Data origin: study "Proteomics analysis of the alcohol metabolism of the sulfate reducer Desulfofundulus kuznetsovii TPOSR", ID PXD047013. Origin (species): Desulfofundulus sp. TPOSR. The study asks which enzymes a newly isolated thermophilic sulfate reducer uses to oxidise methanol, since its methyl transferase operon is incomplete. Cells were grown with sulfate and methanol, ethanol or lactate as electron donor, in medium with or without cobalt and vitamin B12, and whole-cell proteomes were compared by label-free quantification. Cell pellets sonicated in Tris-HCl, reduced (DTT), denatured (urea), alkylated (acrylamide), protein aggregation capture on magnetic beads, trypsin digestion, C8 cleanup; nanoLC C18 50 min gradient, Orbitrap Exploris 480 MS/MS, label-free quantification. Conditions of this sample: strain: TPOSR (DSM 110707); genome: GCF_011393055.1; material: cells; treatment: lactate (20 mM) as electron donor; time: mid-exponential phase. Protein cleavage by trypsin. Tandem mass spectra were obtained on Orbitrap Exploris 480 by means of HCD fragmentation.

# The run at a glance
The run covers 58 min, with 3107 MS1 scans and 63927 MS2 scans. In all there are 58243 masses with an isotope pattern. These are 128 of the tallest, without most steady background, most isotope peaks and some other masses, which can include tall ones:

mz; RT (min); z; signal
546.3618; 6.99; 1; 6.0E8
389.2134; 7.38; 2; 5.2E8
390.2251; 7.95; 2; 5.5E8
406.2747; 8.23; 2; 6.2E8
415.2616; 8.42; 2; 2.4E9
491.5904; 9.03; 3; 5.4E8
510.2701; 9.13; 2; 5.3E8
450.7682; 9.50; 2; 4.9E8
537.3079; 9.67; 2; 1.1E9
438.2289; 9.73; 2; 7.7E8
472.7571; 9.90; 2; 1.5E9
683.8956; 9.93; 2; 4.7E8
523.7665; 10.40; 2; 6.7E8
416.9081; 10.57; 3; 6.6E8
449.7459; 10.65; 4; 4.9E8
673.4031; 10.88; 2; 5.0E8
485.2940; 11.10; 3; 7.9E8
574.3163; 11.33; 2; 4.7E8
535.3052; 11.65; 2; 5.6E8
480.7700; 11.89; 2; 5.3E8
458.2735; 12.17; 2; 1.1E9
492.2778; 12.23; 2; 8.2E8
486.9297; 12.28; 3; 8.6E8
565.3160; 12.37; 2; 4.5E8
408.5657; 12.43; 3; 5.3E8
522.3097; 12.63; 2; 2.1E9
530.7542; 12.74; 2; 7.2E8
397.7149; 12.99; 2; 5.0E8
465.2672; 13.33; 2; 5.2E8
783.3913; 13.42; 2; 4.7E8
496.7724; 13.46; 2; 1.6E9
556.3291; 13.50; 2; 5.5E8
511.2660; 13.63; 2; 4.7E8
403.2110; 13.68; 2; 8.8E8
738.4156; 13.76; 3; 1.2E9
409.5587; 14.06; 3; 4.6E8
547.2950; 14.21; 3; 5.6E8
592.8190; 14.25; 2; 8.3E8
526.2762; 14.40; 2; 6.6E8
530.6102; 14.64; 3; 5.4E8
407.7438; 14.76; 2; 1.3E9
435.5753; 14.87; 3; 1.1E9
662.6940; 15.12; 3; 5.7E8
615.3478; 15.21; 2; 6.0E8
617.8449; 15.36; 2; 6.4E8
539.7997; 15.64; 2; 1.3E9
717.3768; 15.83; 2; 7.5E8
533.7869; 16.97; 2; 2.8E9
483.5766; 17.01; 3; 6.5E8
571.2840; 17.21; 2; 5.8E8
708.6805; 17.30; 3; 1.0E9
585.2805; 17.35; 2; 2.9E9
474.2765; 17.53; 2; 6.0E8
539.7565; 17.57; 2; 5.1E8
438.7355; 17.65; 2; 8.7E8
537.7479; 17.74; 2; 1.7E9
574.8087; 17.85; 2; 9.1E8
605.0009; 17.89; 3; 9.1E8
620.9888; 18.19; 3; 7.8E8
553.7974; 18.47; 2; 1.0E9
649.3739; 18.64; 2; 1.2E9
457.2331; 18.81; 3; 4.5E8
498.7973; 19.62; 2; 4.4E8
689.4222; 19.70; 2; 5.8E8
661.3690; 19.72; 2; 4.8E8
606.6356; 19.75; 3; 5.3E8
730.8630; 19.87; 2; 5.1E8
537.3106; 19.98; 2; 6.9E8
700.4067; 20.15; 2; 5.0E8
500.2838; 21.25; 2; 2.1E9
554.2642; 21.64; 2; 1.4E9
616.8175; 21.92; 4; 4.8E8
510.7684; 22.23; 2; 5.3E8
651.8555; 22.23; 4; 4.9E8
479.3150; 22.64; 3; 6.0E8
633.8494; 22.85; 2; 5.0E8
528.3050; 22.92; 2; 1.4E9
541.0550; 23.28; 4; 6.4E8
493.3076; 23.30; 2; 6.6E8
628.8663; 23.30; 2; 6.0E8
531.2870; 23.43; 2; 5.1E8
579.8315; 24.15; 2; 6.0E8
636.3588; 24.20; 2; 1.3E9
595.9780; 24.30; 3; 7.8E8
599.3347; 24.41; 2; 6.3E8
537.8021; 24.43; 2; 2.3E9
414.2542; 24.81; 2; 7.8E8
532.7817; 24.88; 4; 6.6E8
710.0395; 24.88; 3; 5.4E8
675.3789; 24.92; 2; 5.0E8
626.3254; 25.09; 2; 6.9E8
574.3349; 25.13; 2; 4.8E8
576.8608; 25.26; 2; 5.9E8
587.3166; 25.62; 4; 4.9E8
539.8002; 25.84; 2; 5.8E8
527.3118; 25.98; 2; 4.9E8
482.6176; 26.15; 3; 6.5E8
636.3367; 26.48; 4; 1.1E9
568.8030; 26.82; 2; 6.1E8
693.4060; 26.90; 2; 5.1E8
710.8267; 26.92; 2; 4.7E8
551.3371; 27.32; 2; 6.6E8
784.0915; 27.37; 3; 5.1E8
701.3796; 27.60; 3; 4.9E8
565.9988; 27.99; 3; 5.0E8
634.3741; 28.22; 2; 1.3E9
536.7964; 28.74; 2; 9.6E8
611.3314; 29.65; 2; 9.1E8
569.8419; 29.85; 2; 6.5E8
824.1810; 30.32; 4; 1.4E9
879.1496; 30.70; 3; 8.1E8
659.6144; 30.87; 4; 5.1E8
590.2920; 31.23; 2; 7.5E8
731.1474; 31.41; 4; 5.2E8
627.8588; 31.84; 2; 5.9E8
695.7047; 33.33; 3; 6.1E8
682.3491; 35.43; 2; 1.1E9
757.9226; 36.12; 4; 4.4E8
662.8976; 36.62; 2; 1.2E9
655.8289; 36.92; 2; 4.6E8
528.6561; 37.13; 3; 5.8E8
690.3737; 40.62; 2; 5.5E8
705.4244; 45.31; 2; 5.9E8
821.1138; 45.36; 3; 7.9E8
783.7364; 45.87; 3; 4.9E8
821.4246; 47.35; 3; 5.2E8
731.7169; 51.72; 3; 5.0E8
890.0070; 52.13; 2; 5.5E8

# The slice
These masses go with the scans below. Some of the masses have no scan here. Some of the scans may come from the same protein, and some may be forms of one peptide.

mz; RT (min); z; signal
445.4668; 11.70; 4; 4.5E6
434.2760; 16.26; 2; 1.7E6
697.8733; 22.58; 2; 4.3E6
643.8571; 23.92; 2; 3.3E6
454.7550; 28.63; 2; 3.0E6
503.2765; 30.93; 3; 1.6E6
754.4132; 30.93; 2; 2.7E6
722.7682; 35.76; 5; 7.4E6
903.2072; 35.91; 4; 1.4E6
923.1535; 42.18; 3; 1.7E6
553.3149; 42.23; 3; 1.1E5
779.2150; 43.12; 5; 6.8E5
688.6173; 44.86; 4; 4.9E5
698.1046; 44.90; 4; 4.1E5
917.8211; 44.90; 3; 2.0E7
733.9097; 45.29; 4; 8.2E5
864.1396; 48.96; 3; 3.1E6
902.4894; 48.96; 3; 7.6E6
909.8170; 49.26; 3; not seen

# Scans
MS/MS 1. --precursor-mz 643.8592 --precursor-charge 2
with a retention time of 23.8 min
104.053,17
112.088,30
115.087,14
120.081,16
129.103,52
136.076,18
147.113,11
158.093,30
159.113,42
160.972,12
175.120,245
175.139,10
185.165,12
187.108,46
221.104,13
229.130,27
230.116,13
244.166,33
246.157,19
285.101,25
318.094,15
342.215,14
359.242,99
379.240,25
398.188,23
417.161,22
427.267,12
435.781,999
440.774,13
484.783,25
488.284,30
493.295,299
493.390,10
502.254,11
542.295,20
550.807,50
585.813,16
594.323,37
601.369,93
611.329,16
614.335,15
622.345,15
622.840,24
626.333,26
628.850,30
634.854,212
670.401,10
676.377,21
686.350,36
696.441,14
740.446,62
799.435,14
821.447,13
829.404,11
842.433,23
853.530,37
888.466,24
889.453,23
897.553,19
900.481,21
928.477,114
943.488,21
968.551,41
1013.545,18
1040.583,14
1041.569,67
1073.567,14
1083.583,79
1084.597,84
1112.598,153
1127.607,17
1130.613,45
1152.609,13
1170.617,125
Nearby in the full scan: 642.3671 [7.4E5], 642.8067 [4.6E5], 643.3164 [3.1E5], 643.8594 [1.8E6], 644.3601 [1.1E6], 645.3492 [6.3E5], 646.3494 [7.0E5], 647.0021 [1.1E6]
Marked peaks: y1 (175.120); y2 (246.157); y3 (359.242); y4 (488.284); y5 (601.369); y6 2+ (379.240); y7 2+ (435.781); y8 2+ (493.295); y9 2+ (550.807); y10 2+ (594.323); b2 (187.108); b4 (417.161); b6 (686.350); b7 (799.435); b8 (928.477); b9 (1041.569); b10 (1112.598); y1-NH3 (158.093); y2-NH3 (229.130); y3-NH3 (342.215); y6-NH3 (740.446); y7-NH3 (853.530); y7-NH3 2+ (427.267); y8-NH3 (968.551); y8-NH3 2+ (484.783); y9-NH3 (1083.583); y9-NH3 2+ (542.295); y10-NH3 (1170.617); y10-NH3 2+ (585.813); a2 (159.113); a8 (900.481); a10 (1084.597); precursor-H2O 2+ (634.854); int. SDD (318.094); immonium R-NH3 (112.088)
Leading candidate: VSDDLRLELAR 99%
Protein: Bifunctional purine biosynthesis protein PurH (purH, A0A1M6IV41, Desulfofundulus thermosubterraneus)

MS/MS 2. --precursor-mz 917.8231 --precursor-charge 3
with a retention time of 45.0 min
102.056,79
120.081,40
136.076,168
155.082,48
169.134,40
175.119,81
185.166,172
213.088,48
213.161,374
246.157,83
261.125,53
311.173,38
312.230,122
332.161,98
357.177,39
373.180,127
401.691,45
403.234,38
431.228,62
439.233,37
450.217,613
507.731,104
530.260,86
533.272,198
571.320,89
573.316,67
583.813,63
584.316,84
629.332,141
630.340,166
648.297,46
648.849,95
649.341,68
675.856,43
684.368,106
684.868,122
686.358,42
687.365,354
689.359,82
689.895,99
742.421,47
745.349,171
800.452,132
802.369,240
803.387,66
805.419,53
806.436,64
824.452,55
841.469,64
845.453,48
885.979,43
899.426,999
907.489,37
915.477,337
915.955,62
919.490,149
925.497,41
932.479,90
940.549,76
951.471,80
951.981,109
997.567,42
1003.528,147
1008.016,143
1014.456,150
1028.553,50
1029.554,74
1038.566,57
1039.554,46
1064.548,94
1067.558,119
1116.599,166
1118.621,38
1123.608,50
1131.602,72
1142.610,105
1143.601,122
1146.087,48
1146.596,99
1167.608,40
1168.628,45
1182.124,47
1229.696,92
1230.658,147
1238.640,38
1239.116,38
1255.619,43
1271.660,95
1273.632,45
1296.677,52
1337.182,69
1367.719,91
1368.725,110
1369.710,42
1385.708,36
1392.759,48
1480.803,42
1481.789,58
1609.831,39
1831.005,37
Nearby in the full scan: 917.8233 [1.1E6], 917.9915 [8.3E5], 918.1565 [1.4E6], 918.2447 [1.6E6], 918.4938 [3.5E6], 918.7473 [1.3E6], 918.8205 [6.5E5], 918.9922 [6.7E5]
Marked peaks: y1 (175.119); y5 (573.316); y6 (630.340); y7 (687.365); y8 (800.452); y9 (915.477); y10 (1028.553); y11 (1142.610); y12 (1271.660); b5 (571.320); b8 (824.452); b9 (925.497); b11 2+ (584.316); b12 (1296.677); b12 2+ (648.849); b13 (1367.719); b13 2+ (684.368); b14 (1480.803); b15 (1609.831); b15 2+ (805.419); b2-H2O (213.088); b9-H2O (907.489); b13-NH3 2+ (675.856); a1 (102.056); int. IEN (357.177); b13 2+ isotope (684.868); b13 isotope (1368.725)
Leading candidate: ETIARPGVTLEEAIENIDIGGPAMVR 99%
Protein: Bifunctional purine biosynthesis protein PurH (purH, A0A1M6IV41, Desulfofundulus thermosubterraneus)

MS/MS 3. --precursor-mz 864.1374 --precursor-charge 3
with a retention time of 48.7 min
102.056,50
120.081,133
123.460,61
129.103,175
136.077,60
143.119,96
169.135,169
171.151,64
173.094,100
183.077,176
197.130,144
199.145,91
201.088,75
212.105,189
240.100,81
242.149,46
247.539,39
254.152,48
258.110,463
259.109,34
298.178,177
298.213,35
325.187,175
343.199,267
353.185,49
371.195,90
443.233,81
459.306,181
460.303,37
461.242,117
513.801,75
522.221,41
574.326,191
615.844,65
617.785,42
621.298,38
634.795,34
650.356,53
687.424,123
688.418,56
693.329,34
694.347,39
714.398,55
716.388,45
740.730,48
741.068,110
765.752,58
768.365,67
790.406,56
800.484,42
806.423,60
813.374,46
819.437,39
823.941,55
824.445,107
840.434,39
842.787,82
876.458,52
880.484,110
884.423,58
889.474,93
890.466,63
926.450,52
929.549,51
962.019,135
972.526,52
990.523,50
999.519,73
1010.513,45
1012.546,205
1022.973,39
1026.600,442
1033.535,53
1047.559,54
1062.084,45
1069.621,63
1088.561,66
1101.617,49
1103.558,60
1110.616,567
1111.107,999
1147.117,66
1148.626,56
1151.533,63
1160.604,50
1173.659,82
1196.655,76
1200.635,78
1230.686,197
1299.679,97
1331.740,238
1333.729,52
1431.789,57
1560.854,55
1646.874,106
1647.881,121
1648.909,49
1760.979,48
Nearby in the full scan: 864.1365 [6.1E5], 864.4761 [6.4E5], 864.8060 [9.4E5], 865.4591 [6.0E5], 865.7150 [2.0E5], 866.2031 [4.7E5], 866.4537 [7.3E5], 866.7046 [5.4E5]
Marked peaks: y4 (459.306); y5 (574.326); y6 (687.424); y7 (800.484); y8 (929.549); y9 (1026.600); y9 2+ (513.801); y10 (1173.659); y11 (1230.686); y11 2+ (615.844); y12 (1331.740); y15 (1646.874); y15 2+ (823.941); y16 2+ (880.484); y17 2+ (962.019); y18 2+ (1012.546); y19 2+ (1062.084); y20 2+ (1110.616); b2 (201.088); b3 (258.110); b4 (371.195); b11 (1160.604); y1-H2O (129.103); y20-H2O 2+ (1101.617); b2-H2O (183.077); b3-H2O (240.100); b4-H2O (353.185); b7-H2O (650.356); a1 (102.056); a2 (173.094); a4 (343.199); int. PV-CO (169.135); int. PV (197.130); int. AGL (242.149); int. PVT (298.178); int. PVTY (461.242); immonium F (120.081); immonium Y (136.077); y15 2+ isotope (824.445); y15 isotope (1647.881)
Leading candidate: EAGLPVTYISEVTGFPEILDGRVK 99%
Protein: Bifunctional purine biosynthesis protein PurH (purH, A0A1M6IV41, Desulfofundulus thermosubterraneus)

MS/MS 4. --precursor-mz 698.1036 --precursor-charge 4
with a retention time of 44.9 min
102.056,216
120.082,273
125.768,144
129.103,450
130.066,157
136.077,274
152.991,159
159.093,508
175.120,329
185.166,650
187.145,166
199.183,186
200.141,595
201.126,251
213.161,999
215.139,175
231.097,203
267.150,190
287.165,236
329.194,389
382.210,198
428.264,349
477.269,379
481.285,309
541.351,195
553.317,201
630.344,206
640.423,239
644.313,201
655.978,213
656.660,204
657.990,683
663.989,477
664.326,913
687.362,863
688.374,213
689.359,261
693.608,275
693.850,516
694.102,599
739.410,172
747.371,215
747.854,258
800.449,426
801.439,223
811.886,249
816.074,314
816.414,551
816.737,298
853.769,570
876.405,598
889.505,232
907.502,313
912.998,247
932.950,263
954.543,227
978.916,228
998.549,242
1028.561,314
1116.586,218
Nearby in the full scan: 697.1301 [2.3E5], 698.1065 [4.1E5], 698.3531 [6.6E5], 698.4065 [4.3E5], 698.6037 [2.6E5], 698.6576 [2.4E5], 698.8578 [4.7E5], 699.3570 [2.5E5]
Marked peaks: y1 (175.120); y5 2+ (287.165); y6 (630.344); y7 (687.362); y8 (800.449); y10 (1028.561); y14 2+ (747.371); y15 2+ (811.886); y16 2+ (876.405); y17 2+ (932.950); y23 3+ (816.074); y24 3+ (853.769); b2 (231.097); b5-H2O (553.317); b9-H2O (907.502); a1 (102.056); precursor-H2O 4+ (693.608); precursor-NH3 4+ (693.850); precursor-NH3 4+ isotope (694.102); y23 3+ isotope (816.414)
Leading candidate: ETIARPGVTLEEAIENIDIGGPAMVR, carrying a calcium ion in place of two protons (+37.947 Da) at an undetermined site 40%
Protein: Bifunctional purine biosynthesis protein PurH (purH, A0A1M6IV41, Desulfofundulus thermosubterraneus), if the peptide is right

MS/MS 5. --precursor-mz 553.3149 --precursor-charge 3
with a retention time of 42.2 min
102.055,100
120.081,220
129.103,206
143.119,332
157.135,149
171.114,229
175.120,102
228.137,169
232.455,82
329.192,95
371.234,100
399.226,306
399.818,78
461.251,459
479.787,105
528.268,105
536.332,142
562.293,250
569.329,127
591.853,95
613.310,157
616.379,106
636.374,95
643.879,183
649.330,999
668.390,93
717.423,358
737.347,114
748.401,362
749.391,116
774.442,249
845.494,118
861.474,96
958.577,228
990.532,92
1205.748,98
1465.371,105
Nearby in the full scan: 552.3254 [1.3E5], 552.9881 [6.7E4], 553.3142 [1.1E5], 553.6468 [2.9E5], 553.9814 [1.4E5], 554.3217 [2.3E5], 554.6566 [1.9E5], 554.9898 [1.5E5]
Marked peaks: y1 (175.120); y5 (461.251); y6 (562.293); y7 (649.330); y8 (748.401); y9 (861.474); y10 (990.532); b2 (171.114); b4 (399.226); b6 (569.329); y3-H2O (329.192); a2 (143.119); a4 (371.234); immonium E (102.055)
Leading candidate: GLVELGVEIVSTGGTAR 90%
Protein: Bifunctional purine biosynthesis protein PurH (purH, A0A1M6IV41, Desulfofundulus thermosubterraneus)

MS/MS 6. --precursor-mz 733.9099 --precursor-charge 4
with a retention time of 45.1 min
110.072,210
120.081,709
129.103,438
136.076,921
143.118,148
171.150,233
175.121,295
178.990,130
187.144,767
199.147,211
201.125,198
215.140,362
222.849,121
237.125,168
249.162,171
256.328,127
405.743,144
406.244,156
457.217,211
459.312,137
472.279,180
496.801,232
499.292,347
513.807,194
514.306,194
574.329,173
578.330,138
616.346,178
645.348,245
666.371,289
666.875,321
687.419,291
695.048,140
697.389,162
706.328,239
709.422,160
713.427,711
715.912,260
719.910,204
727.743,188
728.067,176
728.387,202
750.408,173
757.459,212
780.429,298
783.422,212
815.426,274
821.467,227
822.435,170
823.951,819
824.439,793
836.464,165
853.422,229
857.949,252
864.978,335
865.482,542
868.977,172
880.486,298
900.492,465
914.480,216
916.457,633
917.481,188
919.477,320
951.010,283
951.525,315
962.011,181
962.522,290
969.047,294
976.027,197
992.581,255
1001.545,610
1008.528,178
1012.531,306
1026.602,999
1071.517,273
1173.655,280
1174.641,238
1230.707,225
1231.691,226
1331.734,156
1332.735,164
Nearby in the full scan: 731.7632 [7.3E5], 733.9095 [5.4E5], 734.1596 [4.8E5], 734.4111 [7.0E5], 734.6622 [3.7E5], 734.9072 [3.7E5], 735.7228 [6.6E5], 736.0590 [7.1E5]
Relative to scan 3, this peptide measures about 342.22 Da heavier. Recurring here: scan 3's y6, y9, y9 2+, y11, y12, y15 2+, y17 2+ and y18 2+. Shifted by that mass: that scan's b4 to 713.427 (b7 here).
Marked peaks: y4 (459.312); y5 (574.329); y6 (687.419); y9 (1026.602); y9 2+ (513.807); y11 (1230.707); y12 (1331.734); y12 2+ (666.371); y13 2+ (715.912); y14 2+ (780.429); y15 2+ (823.951); y17 2+ (962.011); y18 2+ (1012.531); b2 (215.140); b4 (472.279); b7 (713.427); b8 2+ (405.743); b11 (1173.655); b17 2+ (880.486); y1-H2O (129.103); y15-NH3 2+ (815.426); b10-H2O (992.581); b10-H2O 2+ (496.801); b11-H2O 2+ (578.330); a2 (187.144); int. VT (201.125); immonium F (120.081); immonium Y (136.076); y9 2+ isotope (514.306); y12 2+ isotope (666.875); y12 isotope (1332.735)
Leading candidate: TLKEAGLPVTYISEVTGFPEILDGRVK 99%
Protein: Bifunctional purine biosynthesis protein PurH (purH, A0A1M6IV41, Desulfofundulus thermosubterraneus)

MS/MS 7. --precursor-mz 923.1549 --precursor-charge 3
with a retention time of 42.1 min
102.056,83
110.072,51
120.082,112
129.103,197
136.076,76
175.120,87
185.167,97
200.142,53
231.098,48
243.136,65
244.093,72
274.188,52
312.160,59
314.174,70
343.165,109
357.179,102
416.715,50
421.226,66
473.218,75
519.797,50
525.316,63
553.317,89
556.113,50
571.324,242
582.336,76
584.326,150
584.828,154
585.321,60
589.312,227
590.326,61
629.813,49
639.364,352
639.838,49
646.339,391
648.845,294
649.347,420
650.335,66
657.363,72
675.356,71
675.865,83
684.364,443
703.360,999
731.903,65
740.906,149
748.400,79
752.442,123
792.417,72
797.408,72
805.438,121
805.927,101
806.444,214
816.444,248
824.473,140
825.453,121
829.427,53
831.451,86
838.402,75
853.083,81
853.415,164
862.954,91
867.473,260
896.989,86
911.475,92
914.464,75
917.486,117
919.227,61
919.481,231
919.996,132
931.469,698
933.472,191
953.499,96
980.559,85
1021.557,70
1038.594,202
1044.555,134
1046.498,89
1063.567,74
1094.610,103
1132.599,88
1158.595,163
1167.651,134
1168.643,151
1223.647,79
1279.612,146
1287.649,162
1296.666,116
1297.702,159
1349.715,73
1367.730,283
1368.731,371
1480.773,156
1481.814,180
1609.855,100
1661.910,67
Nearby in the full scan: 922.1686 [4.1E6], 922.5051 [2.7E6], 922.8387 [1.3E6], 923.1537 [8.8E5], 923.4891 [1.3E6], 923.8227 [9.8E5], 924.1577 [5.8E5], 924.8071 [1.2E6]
Relative to scan 2, the neutral mass is about 16.00 Da heavier. The peaks in common include that scan's b11 2+, b12, b12 2+, b13, b13 2+, b15, b15 2+ and y1. Shifted by that mass: scan 2's y5 to 589.312, y6 to 646.339, y7 to 703.360, y8 to 816.444, y9 to 931.469.
Marked peaks: y1 (175.120); y2 (274.188); y3 (421.226); y5 (589.312); y6 (646.339); y7 (703.360); y8 (816.444); y9 (931.469); y10 (1044.555); y11 (1158.595); y12 (1287.649); b2 (231.098); b5 (571.324); b8 (824.473); b10 (1038.594); b10 2+ (519.797); b11 (1167.651); b11 2+ (584.326); b12 (1296.666); b12 2+ (648.845); b13 (1367.730); b13 2+ (684.364); b14 2+ (740.906); b15 (1609.855); b15 2+ (805.438); y5-CH4SO (525.316); y6-CH4SO (582.336); y7-CH4SO (639.364); y8-CH4SO (752.442); y9-CH4SO (867.473); y10-CH4SO (980.559); y12-CH4SO (1223.647); b5-H2O (553.317); b8-H2O (806.444); b10-NH3 (1021.557); b12-H2O 2+ (639.838); b13-H2O (1349.715); b13-H2O 2+ (675.356); b14-H2O 2+ (731.903); a1 (102.056); precursor-NH3 3+ (917.486); int. LE (243.136); int. EN (244.093); int. EAI (314.174); int. NID (343.165); int. IEN (357.179); b11 2+ isotope (584.828); b12 2+ isotope (649.347); b13 isotope (1368.731)
Leading candidate: ETIARPGVTLEEAIENIDIGGPAM(+15.99)VR 99%
Protein: Bifunctional purine biosynthesis protein PurH (purH, A0A1M6IV41, Desulfofundulus thermosubterraneus)

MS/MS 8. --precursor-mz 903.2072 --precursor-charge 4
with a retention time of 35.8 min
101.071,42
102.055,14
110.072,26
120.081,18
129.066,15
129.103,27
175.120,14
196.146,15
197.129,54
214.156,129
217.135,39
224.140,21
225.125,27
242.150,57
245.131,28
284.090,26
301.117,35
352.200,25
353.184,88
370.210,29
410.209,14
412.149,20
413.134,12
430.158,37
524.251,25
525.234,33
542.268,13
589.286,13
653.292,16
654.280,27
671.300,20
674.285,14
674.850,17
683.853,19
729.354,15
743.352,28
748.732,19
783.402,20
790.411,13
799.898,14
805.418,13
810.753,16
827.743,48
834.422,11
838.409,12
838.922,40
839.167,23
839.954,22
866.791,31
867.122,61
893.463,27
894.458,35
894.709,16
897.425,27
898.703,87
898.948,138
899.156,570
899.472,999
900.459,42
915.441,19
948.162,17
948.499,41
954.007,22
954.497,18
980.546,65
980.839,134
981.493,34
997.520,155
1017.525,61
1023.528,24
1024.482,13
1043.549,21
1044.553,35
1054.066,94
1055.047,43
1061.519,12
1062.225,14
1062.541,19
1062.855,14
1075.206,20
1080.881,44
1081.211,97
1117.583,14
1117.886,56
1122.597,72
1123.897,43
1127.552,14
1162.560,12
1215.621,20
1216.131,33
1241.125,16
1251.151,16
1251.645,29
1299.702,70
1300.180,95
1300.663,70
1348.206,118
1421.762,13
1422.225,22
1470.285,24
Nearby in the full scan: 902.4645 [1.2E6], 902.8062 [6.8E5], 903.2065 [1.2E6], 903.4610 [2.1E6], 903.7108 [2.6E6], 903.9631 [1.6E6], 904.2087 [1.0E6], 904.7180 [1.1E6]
Marked peaks: y1 (175.120); y11 2+ (683.853); y13 2+ (783.402); y14 2+ (839.954); y16 2+ (954.007); y17 2+ (997.520); y18 2+ (1054.066); y19 2+ (1122.597); y19 3+ (748.732); y20 2+ (1215.621); y20 3+ (810.753); y21 2+ (1251.151); y21 3+ (834.422); y22 2+ (1299.702); y22 3+ (866.791); y23 2+ (1348.206); y23 3+ (899.156); y24 2+ (1421.762); y24 3+ (948.162); y25 2+ (1470.285); y26 3+ (1023.528); y28 3+ (1080.881); b2 (242.150); b3 (370.210); b5 (542.268); b6 (671.300); b8 (915.441); y10-H2O (1251.645); y11-H2O 2+ (674.850); b2-H2O (224.140); b2-NH3 (225.125); b3-H2O (352.200); b3-NH3 (353.184); b4-NH3 (410.209); b5-H2O (524.251); b5-NH3 (525.234); b6-H2O (653.292); b6-NH3 (654.280); b8-H2O (897.425); b11-H2O (1162.560); b13-H2O 2+ (743.352); b14-H2O 2+ (799.898); a1 (101.071); a2 (214.156); precursor-H2O 4+ (898.703); precursor-NH3 4+ (898.948); int. QGD (301.117); int. QGDE (430.158); immonium E (102.055); immonium H (110.072); immonium F (120.081); y22 3+ isotope (867.122); y24 3+ isotope (948.499); y28 3+ isotope (1081.211); y20 2+ isotope (1216.131)
Leading candidate: QIQGDEPFPPAWHISVELAQPLRYGENPHQR 99%
Protein: Bifunctional purine biosynthesis protein PurH (purH, A0A1M6IV41, Desulfofundulus thermosubterraneus)

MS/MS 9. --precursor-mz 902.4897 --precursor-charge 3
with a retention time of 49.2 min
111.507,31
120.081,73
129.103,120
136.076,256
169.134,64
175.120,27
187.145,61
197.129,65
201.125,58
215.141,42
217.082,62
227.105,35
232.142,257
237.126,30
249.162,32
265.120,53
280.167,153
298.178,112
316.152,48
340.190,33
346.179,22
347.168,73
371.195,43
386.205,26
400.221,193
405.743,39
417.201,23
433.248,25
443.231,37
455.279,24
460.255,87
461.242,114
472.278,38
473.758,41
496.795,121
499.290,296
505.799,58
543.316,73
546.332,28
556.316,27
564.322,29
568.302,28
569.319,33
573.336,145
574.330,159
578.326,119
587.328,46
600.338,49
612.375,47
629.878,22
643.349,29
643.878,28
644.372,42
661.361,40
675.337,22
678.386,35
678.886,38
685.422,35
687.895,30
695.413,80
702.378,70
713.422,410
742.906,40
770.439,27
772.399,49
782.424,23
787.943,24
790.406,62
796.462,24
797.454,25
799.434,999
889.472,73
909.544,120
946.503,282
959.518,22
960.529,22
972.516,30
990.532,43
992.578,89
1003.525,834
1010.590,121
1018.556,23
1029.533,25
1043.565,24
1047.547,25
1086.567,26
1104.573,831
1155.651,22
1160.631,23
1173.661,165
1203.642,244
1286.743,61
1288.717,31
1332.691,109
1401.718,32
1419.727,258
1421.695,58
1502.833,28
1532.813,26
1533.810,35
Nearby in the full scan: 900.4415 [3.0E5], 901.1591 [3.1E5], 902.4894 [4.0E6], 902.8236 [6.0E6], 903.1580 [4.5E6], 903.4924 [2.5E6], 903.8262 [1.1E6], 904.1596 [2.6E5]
Relative to scan 6, this peptide measures about 227.16 Da lighter. Shared peaks include that scan's b2, b4, b7, b8 2+ and b11. Moved by the same mass, divided by the ion's charge: that scan's y4 to 232.142 (y2 here), y5 to 347.168 (y3 here), y6 to 460.255 (y4 here), y9 to 799.434 (y7 here), y9 2+ to 400.221 (y7 2+ here).
Marked peaks: y1 (175.120); y2 (232.142); y3 (347.168); y4 (460.255); y5 (573.336); y6 (702.378); y7 (799.434); y7 2+ (400.221); y8 (946.503); y8 2+ (473.758); y9 (1003.525); y10 (1104.573); y11 (1203.642); y12 (1332.691); y13 (1419.727); y14 (1532.813); b2 (215.141); b4 (472.278); b5 (543.316); b6 (600.338); b7 (713.422); b8 2+ (405.743); b9 (909.544); b9 2+ (455.279); b10 (1010.590); b10 2+ (505.799); b11 (1173.661); b11 2+ (587.328); b12 (1286.743); b12 2+ (643.878); b14 (1502.833); y4-NH3 (443.231); y5-NH3 (556.316); y10-H2O (1086.567); y13-H2O (1401.718); b2-H2O (197.129); b7-H2O (695.413); b10-H2O (992.578); b10-H2O 2+ (496.795); b11-H2O (1155.651); b11-H2O 2+ (578.326); b13-H2O 2+ (678.386); b13-NH3 2+ (678.886); b14-H2O 2+ (742.906); a2 (187.145); int. VT (201.125); int. SE (217.082); int. PE (227.105); int. TY-CO (237.126); int. TY (265.120); int. PVT-H2O (280.167); int. PVT (298.178); int. SEV (316.152); int. PEI (340.190); int. EAGL (371.195); int. KEAG (386.205); int. SEVT (417.201); int. PVTY (461.242); int. PEILD (568.302); int. PVTYI (574.330); int. PVTYIS (661.361); immonium F (120.081); immonium Y (136.076); y14 isotope (1533.810)
Leading candidate: TLKEAGLPVTYISEVTGFPEILDGR 99%
Protein: Bifunctional purine biosynthesis protein PurH (purH, A0A1M6IV41, Desulfofundulus thermosubterraneus)

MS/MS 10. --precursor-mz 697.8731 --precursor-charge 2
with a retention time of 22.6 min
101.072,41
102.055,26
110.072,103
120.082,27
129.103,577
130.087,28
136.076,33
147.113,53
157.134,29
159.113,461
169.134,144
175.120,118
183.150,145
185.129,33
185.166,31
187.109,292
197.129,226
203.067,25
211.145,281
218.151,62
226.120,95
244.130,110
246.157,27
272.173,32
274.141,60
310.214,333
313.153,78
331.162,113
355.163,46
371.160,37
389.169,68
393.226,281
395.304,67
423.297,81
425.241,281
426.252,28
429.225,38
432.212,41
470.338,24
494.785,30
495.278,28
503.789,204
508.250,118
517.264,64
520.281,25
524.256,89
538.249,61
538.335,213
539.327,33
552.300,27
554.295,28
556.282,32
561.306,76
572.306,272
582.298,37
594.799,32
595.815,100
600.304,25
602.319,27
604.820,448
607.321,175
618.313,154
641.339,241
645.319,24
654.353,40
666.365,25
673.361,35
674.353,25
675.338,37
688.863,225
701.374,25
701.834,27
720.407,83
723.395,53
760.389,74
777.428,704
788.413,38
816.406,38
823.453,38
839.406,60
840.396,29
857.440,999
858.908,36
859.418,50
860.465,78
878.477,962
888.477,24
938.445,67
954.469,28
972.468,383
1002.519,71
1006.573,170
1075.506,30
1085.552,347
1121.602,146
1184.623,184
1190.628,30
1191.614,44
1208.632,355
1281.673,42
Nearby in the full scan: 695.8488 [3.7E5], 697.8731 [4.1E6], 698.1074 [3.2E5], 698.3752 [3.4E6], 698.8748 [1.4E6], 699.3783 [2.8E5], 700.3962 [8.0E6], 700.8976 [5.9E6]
Marked peaks: y1 (175.120); y2 (246.157); y3 (393.226); y4 (508.250); y5 (607.321); y6 (720.407); y7 (777.428); y8 (878.477); y9 (1006.573); y9 2+ (503.789); y10 (1121.602); y10 2+ (561.306); y11 (1208.632); y11 2+ (604.820); y12 2+ (654.353); b2 (187.109); b3 (274.141); b4 (389.169); b5 (517.264); b6 (618.313); b7 (675.338); b8 (788.413); b10 (1002.519); y8-H2O (860.465); y9-H2O 2+ (494.785); y9-NH3 2+ (495.278); y10-H2O 2+ (552.300); y11-H2O (1190.628); y11-NH3 (1191.614); y11-H2O 2+ (595.815); b4-H2O (371.160); b6-H2O (600.304); a2 (159.113); precursor-H2O 2+ (688.863); int. SD (203.067); int. DK (244.130); int. SDK-H2O (313.153); int. SDK (331.162); int. SDKT (432.212); immonium F (120.082)
Leading candidate: SVSDKTGLVDFAR 99%
Protein: Bifunctional purine biosynthesis protein PurH (purH, A0A1M6IV41, Desulfofundulus thermosubterraneus)

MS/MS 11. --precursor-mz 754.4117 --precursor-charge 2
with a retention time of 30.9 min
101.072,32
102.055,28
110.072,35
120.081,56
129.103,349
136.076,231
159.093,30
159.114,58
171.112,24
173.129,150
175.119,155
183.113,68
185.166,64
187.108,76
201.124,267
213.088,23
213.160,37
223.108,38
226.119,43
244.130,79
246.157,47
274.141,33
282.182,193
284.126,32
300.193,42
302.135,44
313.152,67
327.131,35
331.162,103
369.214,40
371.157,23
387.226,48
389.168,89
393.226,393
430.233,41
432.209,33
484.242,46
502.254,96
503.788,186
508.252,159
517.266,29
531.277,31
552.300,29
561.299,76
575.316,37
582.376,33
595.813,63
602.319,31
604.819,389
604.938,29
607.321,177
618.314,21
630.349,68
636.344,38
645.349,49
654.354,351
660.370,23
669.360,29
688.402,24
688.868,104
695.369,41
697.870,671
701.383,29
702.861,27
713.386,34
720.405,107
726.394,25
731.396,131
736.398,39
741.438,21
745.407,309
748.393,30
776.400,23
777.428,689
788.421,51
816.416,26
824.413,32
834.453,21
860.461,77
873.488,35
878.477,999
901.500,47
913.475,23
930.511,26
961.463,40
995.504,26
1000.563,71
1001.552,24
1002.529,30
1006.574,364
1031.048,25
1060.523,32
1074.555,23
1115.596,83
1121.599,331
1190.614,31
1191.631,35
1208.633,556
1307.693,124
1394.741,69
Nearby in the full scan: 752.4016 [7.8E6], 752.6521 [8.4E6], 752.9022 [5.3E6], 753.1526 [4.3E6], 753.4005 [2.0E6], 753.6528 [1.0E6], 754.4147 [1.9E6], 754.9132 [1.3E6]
Compared with scan 10, this peptide measures about 113.08 Da heavier. Recurring here: scan 10's y8, y9, y9 2+, y10, y10 2+, y11, y11 2+ and y12 2+. Shifted by that mass: scan 10's b2 to 300.193 (b3 here), b3 to 387.226 (b4 here), b4 to 502.254 (b5 here), b5 to 630.349 (b6 here), b6 to 731.396 (b7 here).
Marked peaks: y1 (175.119); y2 (246.157); y3 (393.226); y4 (508.252); y5 (607.321); y6 (720.405); y7 (777.428); y8 (878.477); y9 (1006.574); y9 2+ (503.788); y10 (1121.599); y10 2+ (561.299); y11 (1208.633); y11 2+ (604.819); y12 (1307.693); y12 2+ (654.354); y13 (1394.741); y13 2+ (697.870); b2 (201.124); b3 (300.193); b4 (387.226); b5 (502.254); b6 (630.349); b7 (731.396); b8 (788.421); b9 (901.500); b10 (1000.563); b11 (1115.596); y8-H2O (860.461); y10-H2O 2+ (552.300); y11-H2O (1190.614); y11-H2O 2+ (595.813); y12-H2O 2+ (645.349); y13-H2O 2+ (688.868); b2-H2O (183.113); b3-H2O (282.182); b4-H2O (369.214); b5-H2O (484.242); b7-H2O (713.386); a2 (173.129); precursor-H2O 2+ (745.407); int. SV-CO (159.114); int. GL (171.112); int. LV-CO (185.166); int. SV (187.108); int. LV (213.160); int. DK (244.130); int. SVS (274.141); int. VSD-H2O (284.126); int. VSD (302.135); int. SDK-H2O (313.152); int. SDK (331.162); int. SVSD (389.168); int. VSDK (430.233); int. SDKT (432.209); immonium F (120.081)
Leading candidate: ISVSDKTGLVDFAR 99%
Protein: Bifunctional purine biosynthesis protein PurH (purH, A0A1M6IV41, Desulfofundulus thermosubterraneus)

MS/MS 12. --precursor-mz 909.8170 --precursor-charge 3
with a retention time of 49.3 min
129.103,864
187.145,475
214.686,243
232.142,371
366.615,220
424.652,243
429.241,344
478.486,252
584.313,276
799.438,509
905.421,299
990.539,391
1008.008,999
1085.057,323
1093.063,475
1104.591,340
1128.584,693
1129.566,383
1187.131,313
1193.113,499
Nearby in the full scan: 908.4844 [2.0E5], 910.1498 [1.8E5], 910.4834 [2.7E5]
Marked peaks: y2 (232.142); y7 (799.438); y18 2+ (1008.008); y20 2+ (1093.063); y21 2+ (1128.584); y22 2+ (1193.113); a2 (187.145)
Leading candidate: TLKEAGLPVTYISEVTGFPEILDGR and a sodium ion in place of a proton (+21.982 Da), position not fixed by the fragments 40%
Protein: Bifunctional purine biosynthesis protein PurH (purH, A0A1M6IV41, Desulfofundulus thermosubterraneus), if the peptide is right

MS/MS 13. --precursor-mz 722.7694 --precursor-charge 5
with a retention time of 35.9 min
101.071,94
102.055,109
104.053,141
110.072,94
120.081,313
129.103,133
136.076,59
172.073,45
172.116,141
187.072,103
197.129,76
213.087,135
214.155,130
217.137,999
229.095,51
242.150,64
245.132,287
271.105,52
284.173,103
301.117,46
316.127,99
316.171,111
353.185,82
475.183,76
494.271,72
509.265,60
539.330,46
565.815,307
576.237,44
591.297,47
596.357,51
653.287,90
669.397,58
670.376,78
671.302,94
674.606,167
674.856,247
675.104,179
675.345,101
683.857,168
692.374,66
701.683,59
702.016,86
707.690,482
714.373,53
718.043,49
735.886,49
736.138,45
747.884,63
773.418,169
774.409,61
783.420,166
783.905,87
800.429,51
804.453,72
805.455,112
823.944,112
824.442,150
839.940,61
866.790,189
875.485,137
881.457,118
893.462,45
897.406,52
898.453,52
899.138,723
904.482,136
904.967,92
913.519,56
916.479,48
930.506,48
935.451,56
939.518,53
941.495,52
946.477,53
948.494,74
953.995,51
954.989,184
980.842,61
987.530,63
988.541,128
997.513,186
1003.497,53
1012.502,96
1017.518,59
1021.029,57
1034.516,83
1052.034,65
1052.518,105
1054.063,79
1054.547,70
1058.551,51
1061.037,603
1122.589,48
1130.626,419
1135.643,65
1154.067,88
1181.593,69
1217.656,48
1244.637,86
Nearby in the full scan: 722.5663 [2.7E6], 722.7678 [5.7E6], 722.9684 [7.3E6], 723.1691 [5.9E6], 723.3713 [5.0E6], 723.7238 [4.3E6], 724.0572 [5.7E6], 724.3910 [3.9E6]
Same neutral mass as scan 8, at another charge and at about the same time. Recurring here: scan 8's y11 2+, y14 2+, y16 2+, y17 2+, y18 2+, y19 2+, y22 3+ and y23 3+.
Marked peaks: y11 2+ (683.857); y12 2+ (747.884); y14 2+ (839.940); y16 2+ (953.995); y17 2+ (997.513); y18 2+ (1054.063); y19 2+ (1122.589); y22 3+ (866.790); y23 3+ (899.138); b2 (242.150); b6 (671.302); y11-H2O 2+ (674.856); y11-NH3 2+ (675.345); y13-H2O 2+ (774.409); b3-NH3 (353.185); b6-H2O (653.287); b8-H2O (897.406); a1 (101.071); a2 (214.155); int. QGD (301.117); immonium E (102.055); immonium H (110.072); immonium F (120.081); immonium Y (136.076)
Leading candidate: QIQGDEPFPPAWHISVELAQPLRYGENPHQR 90%
Protein: Bifunctional purine biosynthesis protein PurH (purH, A0A1M6IV41, Desulfofundulus thermosubterraneus)
Probable co-eluting peptide: KYGESLEQVFIAASELKEK (3+, m/z 723.72): y7 (804.453); y8 (875.485); b8 (935.451); b9 (1034.516); y10 (1135.643); b10 (1181.593)

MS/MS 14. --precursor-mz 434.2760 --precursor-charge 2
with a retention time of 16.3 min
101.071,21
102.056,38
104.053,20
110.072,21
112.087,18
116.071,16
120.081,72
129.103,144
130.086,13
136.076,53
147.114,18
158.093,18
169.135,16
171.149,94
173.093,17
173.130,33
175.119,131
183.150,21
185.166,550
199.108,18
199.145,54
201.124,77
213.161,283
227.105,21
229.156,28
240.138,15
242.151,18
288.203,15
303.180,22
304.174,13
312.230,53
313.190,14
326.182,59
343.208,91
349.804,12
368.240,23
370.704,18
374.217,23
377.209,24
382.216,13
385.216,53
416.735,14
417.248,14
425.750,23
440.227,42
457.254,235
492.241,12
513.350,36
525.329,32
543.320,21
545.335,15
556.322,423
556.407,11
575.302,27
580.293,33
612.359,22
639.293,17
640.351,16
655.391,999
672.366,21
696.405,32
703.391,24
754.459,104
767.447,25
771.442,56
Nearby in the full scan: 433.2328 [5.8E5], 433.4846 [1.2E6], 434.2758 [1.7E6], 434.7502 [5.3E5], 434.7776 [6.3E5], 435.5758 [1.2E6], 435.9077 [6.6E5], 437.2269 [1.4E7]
Marked peaks: y1 (175.119); y3 (343.208); y4 (457.254); y5 (556.322); y6 (655.391); y7 (754.459); b2 (213.161); b3 (312.230); y1-NH3 (158.093); y3-NH3 (326.182); y4-NH3 (440.227); a2 (185.166); int. VV-CO (171.149); int. VV (199.145); int. VVN (313.190); immonium R-NH3 (112.087)
Leading candidate: LVVVNPAR 99%
Protein: Bifunctional purine biosynthesis protein PurH (purH, A0A1M6IV41, Desulfofundulus thermosubterraneus)

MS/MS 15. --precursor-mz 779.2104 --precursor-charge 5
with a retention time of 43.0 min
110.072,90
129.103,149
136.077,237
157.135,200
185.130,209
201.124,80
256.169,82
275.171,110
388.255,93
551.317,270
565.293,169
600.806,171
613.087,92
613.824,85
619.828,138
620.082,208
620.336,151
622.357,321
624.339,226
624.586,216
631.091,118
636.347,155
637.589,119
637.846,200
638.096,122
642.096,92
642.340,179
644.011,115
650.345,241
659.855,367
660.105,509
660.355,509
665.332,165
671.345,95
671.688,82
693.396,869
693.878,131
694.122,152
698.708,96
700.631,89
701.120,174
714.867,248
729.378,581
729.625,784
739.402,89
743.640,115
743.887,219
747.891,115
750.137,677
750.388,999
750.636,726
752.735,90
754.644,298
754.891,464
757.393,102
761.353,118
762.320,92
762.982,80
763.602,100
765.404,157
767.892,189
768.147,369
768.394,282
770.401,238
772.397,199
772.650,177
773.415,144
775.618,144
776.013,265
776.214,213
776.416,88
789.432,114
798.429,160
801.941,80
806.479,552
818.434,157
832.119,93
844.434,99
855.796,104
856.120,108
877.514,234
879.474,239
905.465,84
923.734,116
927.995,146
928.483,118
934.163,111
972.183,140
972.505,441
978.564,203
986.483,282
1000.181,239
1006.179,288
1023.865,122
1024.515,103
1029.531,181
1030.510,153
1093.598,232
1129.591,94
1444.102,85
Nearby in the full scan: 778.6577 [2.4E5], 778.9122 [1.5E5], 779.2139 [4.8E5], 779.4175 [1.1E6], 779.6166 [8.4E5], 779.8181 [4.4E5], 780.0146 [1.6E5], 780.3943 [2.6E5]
Marked peaks: y2 (275.171); y3 (388.255); y4 (551.317); y5 (622.357); y6 (693.396); y7 (806.479); y8 (877.514); y9 (978.564); y10 (1093.598); y14 2+ (750.388); b2 (185.130); b3 (256.169); b10 (986.483); b21 3+ (752.735); b22 3+ (798.429); b23 3+ (832.119); b24 3+ (855.796); b25 3+ (879.474); b29 3+ (1029.531); y1-H2O (129.103); b8-NH3 (739.402); b12-NH3 2+ (619.828); a2 (157.135); precursor-H2O 5+ (775.618); immonium H (110.072); immonium Y (136.077)
Leading candidate: ALAEGKVSDDLRLELAREAFAHTAAYDTAIAAYLQK 90%
Protein: Bifunctional purine biosynthesis protein PurH (purH, A0A1M6IV41, Desulfofundulus thermosubterraneus)

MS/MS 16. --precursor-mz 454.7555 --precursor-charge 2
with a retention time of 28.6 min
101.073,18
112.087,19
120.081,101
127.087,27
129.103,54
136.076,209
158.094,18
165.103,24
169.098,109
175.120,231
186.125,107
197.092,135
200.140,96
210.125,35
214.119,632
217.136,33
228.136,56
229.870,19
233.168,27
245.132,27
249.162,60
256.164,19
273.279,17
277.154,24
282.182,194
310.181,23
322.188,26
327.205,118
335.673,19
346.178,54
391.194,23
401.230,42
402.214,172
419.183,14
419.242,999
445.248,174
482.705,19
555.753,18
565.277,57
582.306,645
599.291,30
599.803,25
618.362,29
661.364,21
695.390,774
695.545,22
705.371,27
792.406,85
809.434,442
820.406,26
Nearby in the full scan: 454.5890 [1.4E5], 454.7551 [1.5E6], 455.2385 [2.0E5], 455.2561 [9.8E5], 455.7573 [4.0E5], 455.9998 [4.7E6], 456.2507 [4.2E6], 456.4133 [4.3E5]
Marked peaks: y1 (175.120); y2 (322.188); y3 (419.242); y4 (582.306); y5 (695.390); y6 (809.434); b2 (214.119); b3 (327.205); y1-NH3 (158.094); y3-H2O (401.230); y3-NH3 (402.214); y4-NH3 (565.277); y6-NH3 (792.406); b2-NH3 (197.092); b3-NH3 (310.181); a2 (186.125); int. NL-CO (200.140); int. PF-CO (217.136); int. NL (228.136); int. PF (245.132); int. LY-CO (249.162); int. LY (277.154); immonium R-NH3 (112.087); immonium F (120.081); immonium Y (136.076)
Leading candidate: VNLYPFR 99%
Protein: Bifunctional purine biosynthesis protein PurH (purH, A0A1M6IV41, Desulfofundulus thermosubterraneus)

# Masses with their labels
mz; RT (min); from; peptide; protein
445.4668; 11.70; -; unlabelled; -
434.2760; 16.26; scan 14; LVVVNPAR; purH
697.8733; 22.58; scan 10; SVSDKTGLVDFAR; purH
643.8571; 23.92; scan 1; VSDDLRLELAR; purH
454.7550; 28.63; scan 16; VNLYPFR; purH
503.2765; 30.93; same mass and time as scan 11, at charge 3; ISVSDKTGLVDFAR; purH
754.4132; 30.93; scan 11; ISVSDKTGLVDFAR; purH
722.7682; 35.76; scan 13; QIQGDEPFPPAWHISVELAQPLRYGENPHQR; purH
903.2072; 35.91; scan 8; QIQGDEPFPPAWHISVELAQPLRYGENPHQR; purH
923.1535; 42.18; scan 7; ETIARPGVTLEEAIENIDIGGPAM(+15.99)VR; purH
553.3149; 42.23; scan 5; GLVELGVEIVSTGGTAR; purH
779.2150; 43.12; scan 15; ALAEGKVSDDLRLELAREAFAHTAAYDTAIAAYLQK; purH
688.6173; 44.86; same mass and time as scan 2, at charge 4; ETIARPGVTLEEAIENIDIGGPAMVR; purH
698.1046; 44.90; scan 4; ETIARPGVTLEEAIENIDIGGPAMVR with a calcium ion in place of two protons (+37.947 Da); the site is not settled (only a guess); purH, if the peptide is right
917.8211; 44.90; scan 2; ETIARPGVTLEEAIENIDIGGPAMVR; purH
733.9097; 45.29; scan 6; TLKEAGLPVTYISEVTGFPEILDGRVK; purH
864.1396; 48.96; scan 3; EAGLPVTYISEVTGFPEILDGRVK; purH
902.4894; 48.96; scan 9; TLKEAGLPVTYISEVTGFPEILDGR; purH
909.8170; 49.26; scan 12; TLKEAGLPVTYISEVTGFPEILDGR, carrying a sodium ion in place of a proton (+21.982 Da) at an undetermined site (only a guess); purH, if the peptide is right

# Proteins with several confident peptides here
- Scans 1, 2, 3, 5, 6, 7, 8, 9, 10, 11, 13, 14, 15 and 16: 12 peptides of Bifunctional purine biosynthesis protein PurH (purH, A0A1M6IV41, Desulfofundulus thermosubterraneus). These scans cover residues 5-62, 97-129, 139-146 and 153-219 of its 510 residues. Scans 4 and 12 may belong here too.